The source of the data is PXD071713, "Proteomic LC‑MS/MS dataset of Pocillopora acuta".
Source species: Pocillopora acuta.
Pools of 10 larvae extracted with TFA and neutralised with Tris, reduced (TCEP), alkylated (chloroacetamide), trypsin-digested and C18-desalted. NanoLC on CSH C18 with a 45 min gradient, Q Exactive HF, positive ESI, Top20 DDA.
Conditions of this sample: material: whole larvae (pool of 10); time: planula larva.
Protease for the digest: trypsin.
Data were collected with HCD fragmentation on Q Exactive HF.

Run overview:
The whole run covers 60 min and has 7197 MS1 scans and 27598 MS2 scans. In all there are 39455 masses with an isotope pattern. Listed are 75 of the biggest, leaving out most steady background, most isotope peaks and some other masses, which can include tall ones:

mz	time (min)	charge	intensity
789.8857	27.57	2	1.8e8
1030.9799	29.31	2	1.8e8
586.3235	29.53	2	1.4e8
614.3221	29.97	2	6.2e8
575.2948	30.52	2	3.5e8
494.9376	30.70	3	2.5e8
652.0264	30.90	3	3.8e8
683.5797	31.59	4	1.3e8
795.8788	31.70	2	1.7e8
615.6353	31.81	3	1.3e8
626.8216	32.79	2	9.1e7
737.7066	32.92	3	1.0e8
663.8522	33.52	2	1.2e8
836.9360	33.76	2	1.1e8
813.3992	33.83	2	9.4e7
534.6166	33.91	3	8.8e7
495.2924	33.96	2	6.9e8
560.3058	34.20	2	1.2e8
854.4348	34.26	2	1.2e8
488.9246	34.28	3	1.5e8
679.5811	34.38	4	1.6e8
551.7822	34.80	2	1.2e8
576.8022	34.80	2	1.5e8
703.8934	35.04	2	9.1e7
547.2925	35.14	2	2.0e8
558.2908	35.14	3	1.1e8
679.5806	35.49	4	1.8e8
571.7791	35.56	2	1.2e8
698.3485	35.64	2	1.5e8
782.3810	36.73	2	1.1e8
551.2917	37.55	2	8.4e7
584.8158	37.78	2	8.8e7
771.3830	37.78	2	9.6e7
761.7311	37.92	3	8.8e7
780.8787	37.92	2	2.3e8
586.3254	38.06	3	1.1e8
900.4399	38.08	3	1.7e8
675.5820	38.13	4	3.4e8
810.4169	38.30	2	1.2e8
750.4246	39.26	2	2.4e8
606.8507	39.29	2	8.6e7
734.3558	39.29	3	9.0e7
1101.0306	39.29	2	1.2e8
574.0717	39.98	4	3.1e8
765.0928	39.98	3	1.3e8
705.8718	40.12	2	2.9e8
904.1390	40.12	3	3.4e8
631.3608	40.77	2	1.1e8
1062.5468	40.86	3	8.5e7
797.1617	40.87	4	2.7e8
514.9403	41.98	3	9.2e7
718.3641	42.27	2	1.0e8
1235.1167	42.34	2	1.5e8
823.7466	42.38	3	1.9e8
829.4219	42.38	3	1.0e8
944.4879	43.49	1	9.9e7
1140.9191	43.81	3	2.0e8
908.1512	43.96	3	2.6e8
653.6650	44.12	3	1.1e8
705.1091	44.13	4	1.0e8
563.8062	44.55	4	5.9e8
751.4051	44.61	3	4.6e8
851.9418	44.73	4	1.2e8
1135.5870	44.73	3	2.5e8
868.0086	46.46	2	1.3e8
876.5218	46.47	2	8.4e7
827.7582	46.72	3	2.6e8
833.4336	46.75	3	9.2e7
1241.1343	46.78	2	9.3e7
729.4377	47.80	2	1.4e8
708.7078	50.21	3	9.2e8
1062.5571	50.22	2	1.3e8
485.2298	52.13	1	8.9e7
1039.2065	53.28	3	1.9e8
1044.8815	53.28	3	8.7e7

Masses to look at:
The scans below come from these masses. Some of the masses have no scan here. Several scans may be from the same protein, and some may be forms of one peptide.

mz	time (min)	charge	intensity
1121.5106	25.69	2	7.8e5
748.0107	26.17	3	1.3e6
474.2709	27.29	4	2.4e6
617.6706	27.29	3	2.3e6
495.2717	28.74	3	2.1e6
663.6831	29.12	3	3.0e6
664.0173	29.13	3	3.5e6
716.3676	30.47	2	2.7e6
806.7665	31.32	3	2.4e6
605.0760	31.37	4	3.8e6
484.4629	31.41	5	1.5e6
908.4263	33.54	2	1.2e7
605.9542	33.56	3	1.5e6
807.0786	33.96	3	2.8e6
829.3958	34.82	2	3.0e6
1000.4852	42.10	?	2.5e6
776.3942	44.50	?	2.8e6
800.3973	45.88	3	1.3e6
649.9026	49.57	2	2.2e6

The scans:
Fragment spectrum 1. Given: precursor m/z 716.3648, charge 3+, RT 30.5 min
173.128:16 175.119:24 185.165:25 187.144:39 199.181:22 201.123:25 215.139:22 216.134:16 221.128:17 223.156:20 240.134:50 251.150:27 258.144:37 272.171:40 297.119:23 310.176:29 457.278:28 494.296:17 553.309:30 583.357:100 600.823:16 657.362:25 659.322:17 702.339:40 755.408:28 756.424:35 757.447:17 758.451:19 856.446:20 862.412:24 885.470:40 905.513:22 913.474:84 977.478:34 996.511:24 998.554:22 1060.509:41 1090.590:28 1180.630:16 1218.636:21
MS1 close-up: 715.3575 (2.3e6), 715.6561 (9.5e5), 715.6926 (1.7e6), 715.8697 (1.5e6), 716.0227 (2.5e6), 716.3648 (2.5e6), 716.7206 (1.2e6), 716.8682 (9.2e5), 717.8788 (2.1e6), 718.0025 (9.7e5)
Putative peptide: LSKQPSDQDM(ox)LEVYALYK isolated at M+3, probability 0.85
Interpreted peaks: 173.13 -> a(2); 201.12 -> b(2); 310.18 -> y(2); 457.28 -> b(4); 494.30 -> y(4); 657.36 -> y(5); 756.42 -> y(6); 885.47 -> y(7); 998.55 -> y(8)

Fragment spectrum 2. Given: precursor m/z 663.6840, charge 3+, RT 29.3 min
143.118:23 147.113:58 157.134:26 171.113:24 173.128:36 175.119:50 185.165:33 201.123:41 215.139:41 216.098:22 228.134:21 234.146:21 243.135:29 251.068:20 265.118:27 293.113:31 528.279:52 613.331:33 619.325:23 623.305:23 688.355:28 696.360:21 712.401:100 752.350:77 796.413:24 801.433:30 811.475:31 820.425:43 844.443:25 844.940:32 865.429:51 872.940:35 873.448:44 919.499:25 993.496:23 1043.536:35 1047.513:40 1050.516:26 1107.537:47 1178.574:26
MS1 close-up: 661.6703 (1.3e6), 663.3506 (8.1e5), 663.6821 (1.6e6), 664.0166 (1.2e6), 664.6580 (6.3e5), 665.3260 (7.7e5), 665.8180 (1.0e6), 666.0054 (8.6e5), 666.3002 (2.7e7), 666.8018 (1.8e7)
Putative peptide: AIKNDAVVAGGGAIEM(ox)ELSK, probability 0.99
Interpreted peaks: 147.11 -> y(1); 157.13 -> a(2); 228.13 -> internal-VAG; 234.15 -> y(2); 613.33 -> b(6); 623.31 -> y(5); 688.36 -> y(6)-CH4SO; 712.40 -> b(7); 752.35 -> y(6); 801.43 -> y(7)-CH4SO; 811.48 -> b(8); 865.43 -> y(7); 993.50 -> y(9); 1043.54 -> y(11)-CH4SO; 1050.52 -> y(10); 1107.54 -> y(11); 1178.57 -> y(12)

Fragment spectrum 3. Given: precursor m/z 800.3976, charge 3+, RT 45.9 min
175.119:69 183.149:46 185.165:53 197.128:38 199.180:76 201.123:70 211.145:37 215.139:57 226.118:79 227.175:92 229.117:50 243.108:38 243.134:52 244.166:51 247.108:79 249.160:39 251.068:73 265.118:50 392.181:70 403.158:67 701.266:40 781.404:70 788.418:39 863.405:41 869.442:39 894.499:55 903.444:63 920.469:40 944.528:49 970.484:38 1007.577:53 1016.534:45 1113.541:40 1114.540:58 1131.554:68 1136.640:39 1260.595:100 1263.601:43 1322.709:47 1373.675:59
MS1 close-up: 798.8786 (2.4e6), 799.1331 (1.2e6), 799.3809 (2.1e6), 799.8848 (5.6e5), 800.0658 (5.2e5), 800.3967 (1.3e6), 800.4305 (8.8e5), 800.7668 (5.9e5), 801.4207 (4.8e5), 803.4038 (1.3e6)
Putative peptide: EYQQIVDAEWEILYDKLDK isolated at M+1, probability 0.85
Interpreted peaks: 265.12 -> a(2); 403.16 -> b(3)-H2O; 781.40 -> y(6); 894.50 -> y(7); 1007.58 -> y(8); 1136.64 -> y(9); 1322.71 -> y(10)

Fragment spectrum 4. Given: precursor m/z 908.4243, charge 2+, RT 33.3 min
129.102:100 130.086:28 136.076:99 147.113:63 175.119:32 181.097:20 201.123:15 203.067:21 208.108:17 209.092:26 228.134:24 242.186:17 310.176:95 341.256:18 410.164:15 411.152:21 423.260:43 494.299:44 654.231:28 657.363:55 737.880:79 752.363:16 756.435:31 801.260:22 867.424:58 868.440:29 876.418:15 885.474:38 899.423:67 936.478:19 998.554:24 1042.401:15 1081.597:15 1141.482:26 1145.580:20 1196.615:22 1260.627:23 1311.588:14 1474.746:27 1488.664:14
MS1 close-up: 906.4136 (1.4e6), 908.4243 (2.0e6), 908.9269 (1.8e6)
Putative peptide: QPSDQDM(ox)LEVYALYK, probability 0.99
Interpreted peaks: 129.10 -> y(1)-H2O; 130.09 -> y(1)-NH3; 136.08 -> Imm-Y; 147.11 -> y(1); 203.07 -> internal-SD; 208.11 -> b(2)-H2O; 209.09 -> b(2)-NH3; 310.18 -> y(2); 410.16 -> b(4)-H2O; 411.15 -> b(4)-NH3; 423.26 -> y(3); 494.30 -> y(4); 654.23 -> b(6)-NH3; 657.36 -> y(5); 752.36 -> y(12)^2; 756.44 -> y(6); 801.26 -> b(7)-NH3; 868.44 -> y(7)-NH3; 885.47 -> y(7); 899.42 -> prec-H2O^2; 998.55 -> y(8); 1042.40 -> b(9)-H2O; 1081.60 -> y(9)-CH4SO; 1141.48 -> b(10)-H2O; 1145.58 -> y(9); 1196.62 -> y(10)-CH4SO; 1260.63 -> y(10); 1488.66 -> b(13)-H2O

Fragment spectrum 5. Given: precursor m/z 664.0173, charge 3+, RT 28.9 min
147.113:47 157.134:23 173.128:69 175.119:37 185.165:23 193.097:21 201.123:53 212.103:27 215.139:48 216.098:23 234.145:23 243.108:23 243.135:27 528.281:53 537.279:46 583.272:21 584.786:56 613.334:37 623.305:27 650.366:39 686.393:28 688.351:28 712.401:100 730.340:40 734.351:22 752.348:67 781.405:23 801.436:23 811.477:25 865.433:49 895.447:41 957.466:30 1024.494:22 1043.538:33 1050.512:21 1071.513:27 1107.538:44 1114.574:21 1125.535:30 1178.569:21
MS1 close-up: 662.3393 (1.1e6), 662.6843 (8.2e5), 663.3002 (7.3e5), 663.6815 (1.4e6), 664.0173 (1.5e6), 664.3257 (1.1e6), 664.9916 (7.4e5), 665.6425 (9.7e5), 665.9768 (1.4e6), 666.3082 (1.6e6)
Putative peptide: AIKNDAVVAGGGAIEM(ox)ELSK isolated at M+1, probability 0.99
Interpreted peaks: 147.11 -> y(1); 157.13 -> a(2); 234.15 -> y(2); 243.11 -> internal-AGGG; 613.33 -> b(6); 623.31 -> y(5); 688.35 -> y(6)-CH4SO; 712.40 -> b(7); 734.35 -> y(6)-H2O; 752.35 -> y(6); 801.44 -> y(7)-CH4SO; 811.48 -> b(8); 865.43 -> y(7); 1043.54 -> y(11)-CH4SO; 1050.51 -> y(10); 1107.54 -> y(11); 1114.57 -> y(12)-CH4SO; 1178.57 -> y(12)

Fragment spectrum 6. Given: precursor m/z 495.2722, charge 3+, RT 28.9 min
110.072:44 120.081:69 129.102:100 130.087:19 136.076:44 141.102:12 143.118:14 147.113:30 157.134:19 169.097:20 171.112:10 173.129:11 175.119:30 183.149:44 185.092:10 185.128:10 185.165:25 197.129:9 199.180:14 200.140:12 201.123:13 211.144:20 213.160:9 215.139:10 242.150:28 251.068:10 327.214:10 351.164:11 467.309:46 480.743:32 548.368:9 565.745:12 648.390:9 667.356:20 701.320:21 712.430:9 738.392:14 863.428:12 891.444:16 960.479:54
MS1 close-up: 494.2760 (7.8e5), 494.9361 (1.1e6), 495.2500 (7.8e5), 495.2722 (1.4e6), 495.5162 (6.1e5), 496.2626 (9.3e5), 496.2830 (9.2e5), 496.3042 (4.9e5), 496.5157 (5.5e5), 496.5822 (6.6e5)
Putative peptide: AGIAPLPSIDHTYK isolated at M+1, probability 0.85
Interpreted peaks: 110.07 -> Imm-H; 129.10 -> y(1)-H2O; 130.09 -> y(1)-NH3; 136.08 -> Imm-Y; 147.11 -> y(1); 242.15 -> b(3); 480.74 -> y(8)^2; 863.43 -> y(7); 960.48 -> y(8)

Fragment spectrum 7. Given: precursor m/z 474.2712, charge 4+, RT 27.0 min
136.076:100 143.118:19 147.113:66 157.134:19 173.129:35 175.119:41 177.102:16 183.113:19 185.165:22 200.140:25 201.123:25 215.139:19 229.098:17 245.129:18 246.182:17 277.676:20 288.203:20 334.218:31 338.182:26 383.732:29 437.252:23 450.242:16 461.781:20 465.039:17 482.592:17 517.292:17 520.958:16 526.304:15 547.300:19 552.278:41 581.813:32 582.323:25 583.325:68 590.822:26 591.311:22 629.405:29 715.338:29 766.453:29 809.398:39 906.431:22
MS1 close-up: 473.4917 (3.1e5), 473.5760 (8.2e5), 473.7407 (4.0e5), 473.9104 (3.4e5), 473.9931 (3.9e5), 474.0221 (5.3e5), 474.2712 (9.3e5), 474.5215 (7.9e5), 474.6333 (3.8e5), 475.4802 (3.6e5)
Putative peptide: QVKPFIEEGVHAQIAVK isolated at M+1, probability 0.90
Interpreted peaks: 147.11 -> y(1); 200.14 -> a(2); 246.18 -> y(2); 383.73 -> y(7)^2; 461.78 -> y(9)^2; 517.29 -> y(10)-H2O^2; 526.30 -> y(10)^2; 581.81 -> y(11)-H2O^2; 583.33 -> b(5)-NH3; 590.82 -> y(11)^2; 629.41 -> y(6); 766.45 -> y(7)

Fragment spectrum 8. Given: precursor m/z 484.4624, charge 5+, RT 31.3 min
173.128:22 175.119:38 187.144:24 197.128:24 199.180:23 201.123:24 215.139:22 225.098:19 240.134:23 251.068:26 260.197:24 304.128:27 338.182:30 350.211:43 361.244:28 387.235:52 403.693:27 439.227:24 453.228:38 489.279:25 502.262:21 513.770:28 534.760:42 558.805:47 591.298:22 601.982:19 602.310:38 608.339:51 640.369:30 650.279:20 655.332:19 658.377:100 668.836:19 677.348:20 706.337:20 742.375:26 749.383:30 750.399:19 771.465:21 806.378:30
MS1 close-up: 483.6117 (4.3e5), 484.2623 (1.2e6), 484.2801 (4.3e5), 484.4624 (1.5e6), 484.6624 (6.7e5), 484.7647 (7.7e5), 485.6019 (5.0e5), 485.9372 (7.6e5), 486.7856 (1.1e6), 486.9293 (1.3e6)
Putative peptide: GVGPDKDHVYLQLSHLPAETLK isolated at M+1, probability 0.90
Interpreted peaks: 260.20 -> y(2); 338.18 -> internal-LSH; 361.24 -> y(3); 403.69 -> b(8)^2; 453.23 -> b(9)^2; 489.28 -> y(9)-H2O^2; 534.76 -> b(10)^2; 591.30 -> b(11)^2; 640.37 -> y(6)-H2O; 655.33 -> b(12)^2; 658.38 -> y(6); 771.47 -> y(7); 806.38 -> b(8)

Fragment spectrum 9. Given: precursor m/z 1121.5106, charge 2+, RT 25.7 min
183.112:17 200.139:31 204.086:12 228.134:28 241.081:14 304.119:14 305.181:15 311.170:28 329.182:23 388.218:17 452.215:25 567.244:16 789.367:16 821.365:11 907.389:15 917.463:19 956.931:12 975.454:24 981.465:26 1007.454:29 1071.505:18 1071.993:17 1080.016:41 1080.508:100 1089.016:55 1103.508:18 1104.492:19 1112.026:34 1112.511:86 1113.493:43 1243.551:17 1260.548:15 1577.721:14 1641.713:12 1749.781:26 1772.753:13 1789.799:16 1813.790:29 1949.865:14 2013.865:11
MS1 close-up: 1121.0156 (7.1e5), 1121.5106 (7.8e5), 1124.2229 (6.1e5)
Putative peptide: QVTVGDC(cam)NTERPGFLDM(ox)TGK isolated at M+1, probability 0.90
Interpreted peaks: 200.14 -> a(2); 228.13 -> b(2); 305.18 -> y(3); 311.17 -> b(3)-H2O; 329.18 -> b(3); 388.22 -> y(4)-CH4SO; 452.22 -> y(4); 567.24 -> y(5); 789.37 -> y(14)-CH4SO^2; 821.37 -> y(14)^2; 907.39 -> y(16)^2; 917.46 -> y(9)-CH4SO; 956.93 -> y(17)^2; 975.45 -> y(18)-CH4SO^2; 981.47 -> y(9); 1007.45 -> y(18)^2; 1089.02 -> prec-CH4SO^2; 1112.03 -> prec-H2O^2; 1112.51 -> prec-NH3^2; 1243.55 -> b(11)-NH3; 1260.55 -> b(11); 1577.72 -> y(14)-CH4SO; 1641.71 -> y(14); 1749.78 -> y(16)-CH4SO; 1772.75 -> b(16)-NH3; 1789.80 -> b(16); 1813.79 -> y(16); 2013.87 -> y(18)

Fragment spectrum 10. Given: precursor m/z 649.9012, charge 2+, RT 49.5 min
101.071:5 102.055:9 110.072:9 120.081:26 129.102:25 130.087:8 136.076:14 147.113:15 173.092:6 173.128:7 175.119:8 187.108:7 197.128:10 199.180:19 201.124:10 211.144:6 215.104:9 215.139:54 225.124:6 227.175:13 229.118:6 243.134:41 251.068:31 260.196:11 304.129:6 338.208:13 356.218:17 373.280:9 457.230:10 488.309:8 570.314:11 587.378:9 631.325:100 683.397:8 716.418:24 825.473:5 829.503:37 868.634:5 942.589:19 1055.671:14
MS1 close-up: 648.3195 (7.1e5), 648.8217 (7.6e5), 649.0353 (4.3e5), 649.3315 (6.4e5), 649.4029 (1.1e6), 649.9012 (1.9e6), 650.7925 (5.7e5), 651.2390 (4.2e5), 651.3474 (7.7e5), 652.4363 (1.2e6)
Putative peptide: VDSEAIVVLLLK, probability 0.90
Interpreted peaks: 102.06 -> Imm-E; 129.10 -> y(1)-H2O; 130.09 -> y(1)-NH3; 147.11 -> y(1); 187.11 -> a(2); 215.10 -> b(2); 260.20 -> y(2); 373.28 -> y(3); 868.63 -> y(8)
Likely co-fragmented peptide: EILLLEVDLIK (2+), giving 243.13 -> b(2); 356.22 -> b(3); 488.31 -> y(4); 587.38 -> y(5); 716.42 -> y(6); 829.50 -> y(7); 942.59 -> y(8); 1055.67 -> y(9)

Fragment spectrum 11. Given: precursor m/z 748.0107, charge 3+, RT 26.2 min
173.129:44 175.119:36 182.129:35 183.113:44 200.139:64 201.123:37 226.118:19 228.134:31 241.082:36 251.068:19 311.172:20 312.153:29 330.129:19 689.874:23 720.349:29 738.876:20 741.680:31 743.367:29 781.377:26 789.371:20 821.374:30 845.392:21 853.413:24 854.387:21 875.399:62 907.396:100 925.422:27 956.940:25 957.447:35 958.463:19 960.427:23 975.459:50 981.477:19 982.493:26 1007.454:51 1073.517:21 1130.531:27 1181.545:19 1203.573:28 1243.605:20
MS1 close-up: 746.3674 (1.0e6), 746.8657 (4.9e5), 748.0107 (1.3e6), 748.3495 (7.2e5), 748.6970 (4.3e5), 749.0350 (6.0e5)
Putative peptide: QVTVGDC(cam)NTERPGFLDM(ox)TGK isolated at M+1, probability 0.90
Interpreted peaks: 200.14 -> a(2); 228.13 -> b(2); 311.17 -> b(3)-H2O; 312.15 -> b(3)-NH3; 741.68 -> prec-H2O^3; 789.37 -> y(14)-CH4SO^2; 821.37 -> y(14)^2; 875.40 -> y(16)-CH4SO^2; 907.40 -> y(16)^2; 956.94 -> y(17)^2; 957.45 -> y(17)^2 isotope; 960.43 -> b(17)-NH3^2; 975.46 -> y(18)-CH4SO^2; 981.48 -> y(9); 1007.45 -> y(18)^2

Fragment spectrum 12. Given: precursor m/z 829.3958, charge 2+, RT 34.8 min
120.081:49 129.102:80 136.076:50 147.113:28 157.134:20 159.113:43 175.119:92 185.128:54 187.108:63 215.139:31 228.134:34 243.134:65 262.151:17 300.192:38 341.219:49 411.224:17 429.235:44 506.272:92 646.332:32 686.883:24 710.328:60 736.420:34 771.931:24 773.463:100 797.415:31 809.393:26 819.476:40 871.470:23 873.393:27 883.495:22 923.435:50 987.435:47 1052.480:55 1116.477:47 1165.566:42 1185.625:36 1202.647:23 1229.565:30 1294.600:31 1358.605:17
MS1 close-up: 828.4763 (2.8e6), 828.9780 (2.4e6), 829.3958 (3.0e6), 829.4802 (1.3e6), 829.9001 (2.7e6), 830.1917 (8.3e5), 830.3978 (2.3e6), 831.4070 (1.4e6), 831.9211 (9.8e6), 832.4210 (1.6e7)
Putative peptide: SVIELENYGM(ox)PFSR, probability 0.99
Interpreted peaks: 120.08 -> Imm-F; 136.08 -> Imm-Y; 159.11 -> a(2); 175.12 -> y(1); 187.11 -> b(2); 215.14 -> internal-IE-CO; 243.13 -> internal-IE; 262.15 -> y(2); 300.19 -> b(3); 411.22 -> b(4)-H2O; 429.24 -> b(4); 506.27 -> y(4); 646.33 -> y(6)-CH4SO; 710.33 -> y(6); 809.39 -> y(7)-CH4SO; 873.39 -> y(7); 923.44 -> y(8)-CH4SO; 987.44 -> y(8); 1052.48 -> y(9)-CH4SO; 1116.48 -> y(9); 1165.57 -> y(10)-CH4SO; 1229.57 -> y(10); 1294.60 -> y(11)-CH4SO; 1358.61 -> y(11)

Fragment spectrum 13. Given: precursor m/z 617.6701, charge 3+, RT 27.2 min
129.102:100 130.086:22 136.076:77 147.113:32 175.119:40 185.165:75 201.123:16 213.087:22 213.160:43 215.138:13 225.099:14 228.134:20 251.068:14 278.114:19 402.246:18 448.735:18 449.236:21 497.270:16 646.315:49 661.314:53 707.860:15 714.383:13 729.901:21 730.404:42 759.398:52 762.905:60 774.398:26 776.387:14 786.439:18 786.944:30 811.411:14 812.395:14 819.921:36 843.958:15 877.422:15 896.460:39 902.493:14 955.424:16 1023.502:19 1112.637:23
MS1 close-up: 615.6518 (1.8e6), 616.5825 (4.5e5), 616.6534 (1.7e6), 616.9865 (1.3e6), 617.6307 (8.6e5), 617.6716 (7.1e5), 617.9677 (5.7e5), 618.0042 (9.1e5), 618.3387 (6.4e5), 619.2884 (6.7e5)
Putative peptide: VLNPNSNPIKLPDASSGK, probability 0.99
Interpreted peaks: 129.10 -> y(1)-H2O; 130.09 -> y(1)-NH3; 147.11 -> y(1); 185.17 -> a(2); 213.16 -> b(2); 449.24 -> y(5); 661.31 -> y(7); 714.38 -> y(14)^2; 762.91 -> y(15)^2; 774.40 -> y(8); 811.41 -> y(16)-NH3^2; 819.92 -> y(16)^2; 902.49 -> y(9); 1112.64 -> y(11)

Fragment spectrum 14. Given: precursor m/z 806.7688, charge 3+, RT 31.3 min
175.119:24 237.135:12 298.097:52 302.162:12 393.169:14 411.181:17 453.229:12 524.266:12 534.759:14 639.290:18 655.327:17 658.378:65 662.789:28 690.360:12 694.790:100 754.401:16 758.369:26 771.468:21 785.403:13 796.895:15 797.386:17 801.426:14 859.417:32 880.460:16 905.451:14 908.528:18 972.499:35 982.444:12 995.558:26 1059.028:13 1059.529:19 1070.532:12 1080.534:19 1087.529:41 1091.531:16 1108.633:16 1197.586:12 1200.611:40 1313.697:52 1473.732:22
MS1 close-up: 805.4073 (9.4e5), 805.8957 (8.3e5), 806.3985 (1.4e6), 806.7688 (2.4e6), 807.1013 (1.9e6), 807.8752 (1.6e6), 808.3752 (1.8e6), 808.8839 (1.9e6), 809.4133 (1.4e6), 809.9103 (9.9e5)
Putative peptide: GVGPDKDHVYLQLSHLPAETLK isolated at M+1, probability 0.90
Interpreted peaks: 237.14 -> y(4)-NH3^2; 453.23 -> b(9)^2; 534.76 -> b(10)^2; 655.33 -> b(12)^2; 658.38 -> y(6); 754.40 -> y(20)^3; 771.47 -> y(7); 880.46 -> b(16)^2; 905.45 -> b(9); 908.53 -> y(8); 995.56 -> y(9); 1070.53 -> b(20)-H2O^2; 1108.63 -> y(10)

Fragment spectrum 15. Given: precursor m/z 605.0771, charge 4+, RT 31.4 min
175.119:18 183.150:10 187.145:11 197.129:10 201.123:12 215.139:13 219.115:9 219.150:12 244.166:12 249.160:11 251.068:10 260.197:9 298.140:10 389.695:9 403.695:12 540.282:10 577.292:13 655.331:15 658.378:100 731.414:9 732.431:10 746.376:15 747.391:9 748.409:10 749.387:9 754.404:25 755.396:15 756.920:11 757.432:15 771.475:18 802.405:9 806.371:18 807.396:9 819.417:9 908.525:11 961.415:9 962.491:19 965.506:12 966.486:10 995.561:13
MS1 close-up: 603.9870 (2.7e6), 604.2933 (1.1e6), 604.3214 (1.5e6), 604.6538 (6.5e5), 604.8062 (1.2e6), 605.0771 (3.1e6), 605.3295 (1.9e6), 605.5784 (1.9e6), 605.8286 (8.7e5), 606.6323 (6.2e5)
Putative peptide: GVGPDKDHVYLQLSHLPAETLK, probability 0.90
Interpreted peaks: 187.15 -> internal-TL-CO; 197.13 -> internal-TL-H2O; 201.12 -> internal-LS; 215.14 -> internal-TL; 260.20 -> y(2); 298.14 -> internal-PAE; 403.70 -> b(8)^2; 655.33 -> b(12)^2; 658.38 -> y(6); 746.38 -> b(14)-H2O^2; 748.41 -> y(13)-NH3^2; 754.40 -> y(20)^3; 755.40 -> b(14)^2; 756.92 -> y(13)^2; 771.48 -> y(7); 806.37 -> b(8); 908.53 -> y(8); 995.56 -> y(9)

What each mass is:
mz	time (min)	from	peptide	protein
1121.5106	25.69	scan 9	QVTVGDC(cam)NTERPGFLDM(ox)TGK isolated at M+1	ACB domain-containing protein (A0AAU9WT36)
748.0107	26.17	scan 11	QVTVGDC(cam)NTERPGFLDM(ox)TGK isolated at M+1	ACB domain-containing protein (A0AAU9WT36)
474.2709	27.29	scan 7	QVKPFIEEGVHAQIAVK isolated at M+1	T-complex protein 1 subunit eta (A0A3M6U6W6)
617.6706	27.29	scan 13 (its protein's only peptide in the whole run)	VLNPNSNPIKLPDASSGK	Aldehyde dehydrogenase domain-containing protein (A0A3M6TIC1) (rests on one peptide)
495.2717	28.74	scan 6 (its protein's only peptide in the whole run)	AGIAPLPSIDHTYK isolated at M+1	Aldehyde dehydrogenase domain-containing protein (A0A3M6TIC1) (rests on one peptide)
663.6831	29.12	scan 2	AIKNDAVVAGGGAIEM(ox)ELSK	T-complex protein 1 subunit eta (A0A3M6U6W6)
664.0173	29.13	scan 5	AIKNDAVVAGGGAIEM(ox)ELSK isolated at M+1	T-complex protein 1 subunit eta (A0A3M6U6W6)
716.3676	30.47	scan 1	LSKQPSDQDM(ox)LEVYALYK isolated at M+3	ACB domain-containing protein (A0AAU9WT36)
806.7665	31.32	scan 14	GVGPDKDHVYLQLSHLPAETLK isolated at M+1	Succinate dehydrogenase [ubiquinone] flavoprotein subunit, mitochondrial (A0AAU9XDG7)
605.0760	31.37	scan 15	GVGPDKDHVYLQLSHLPAETLK	Succinate dehydrogenase [ubiquinone] flavoprotein subunit, mitochondrial (A0AAU9XDG7)
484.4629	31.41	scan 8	GVGPDKDHVYLQLSHLPAETLK isolated at M+1	Succinate dehydrogenase [ubiquinone] flavoprotein subunit, mitochondrial (A0AAU9XDG7)
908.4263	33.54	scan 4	QPSDQDM(ox)LEVYALYK	ACB domain-containing protein (A0AAU9WT36)
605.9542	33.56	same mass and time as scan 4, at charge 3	QPSDQDM(ox)LEVYALYK	ACB domain-containing protein (A0AAU9WT36)
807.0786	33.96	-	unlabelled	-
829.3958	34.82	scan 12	SVIELENYGM(ox)PFSR	Succinate dehydrogenase [ubiquinone] flavoprotein subunit, mitochondrial (A0AAU9XDG7)
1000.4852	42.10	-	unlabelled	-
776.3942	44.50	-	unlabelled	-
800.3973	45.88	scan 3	EYQQIVDAEWEILYDKLDK isolated at M+1	T-complex protein 1 subunit eta (A0A3M6U6W6)
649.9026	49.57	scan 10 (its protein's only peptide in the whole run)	VDSEAIVVLLLK	Ion transport domain-containing protein (A0A3M6TBA7) (rests on one peptide)

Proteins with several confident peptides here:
- Scans 1, 4, 9 and 11: 3 peptides of ACB domain-containing protein (PMEA_00011354, A0AAU9WT36, Pocillopora meandrina). These scans cover residues 10-47 of its 62 residues.
- Scans 2, 3, 5 and 7: 3 peptides of T-complex protein 1 subunit eta (pdam_00014455, A0A3M6U6W6, Pocillopora damicornis). These scans cover residues 107-123, 262-280 and 399-418 of its 542 residues.
- Scans 6 and 13: 2 peptides of Aldehyde dehydrogenase domain-containing protein (pdam_00003269, A0A3M6TIC1, Pocillopora damicornis). These scans cover residues 537-568 of its 847 residues.
- Scans 8, 12, 14 and 15: 2 peptides of Succinate dehydrogenase [ubiquinone] flavoprotein subunit, mitochondrial (PMEA_00020687, A0AAU9XDG7, Pocillopora meandrina). These scans cover residues 575-588 and 782-803 of its 1938 residues.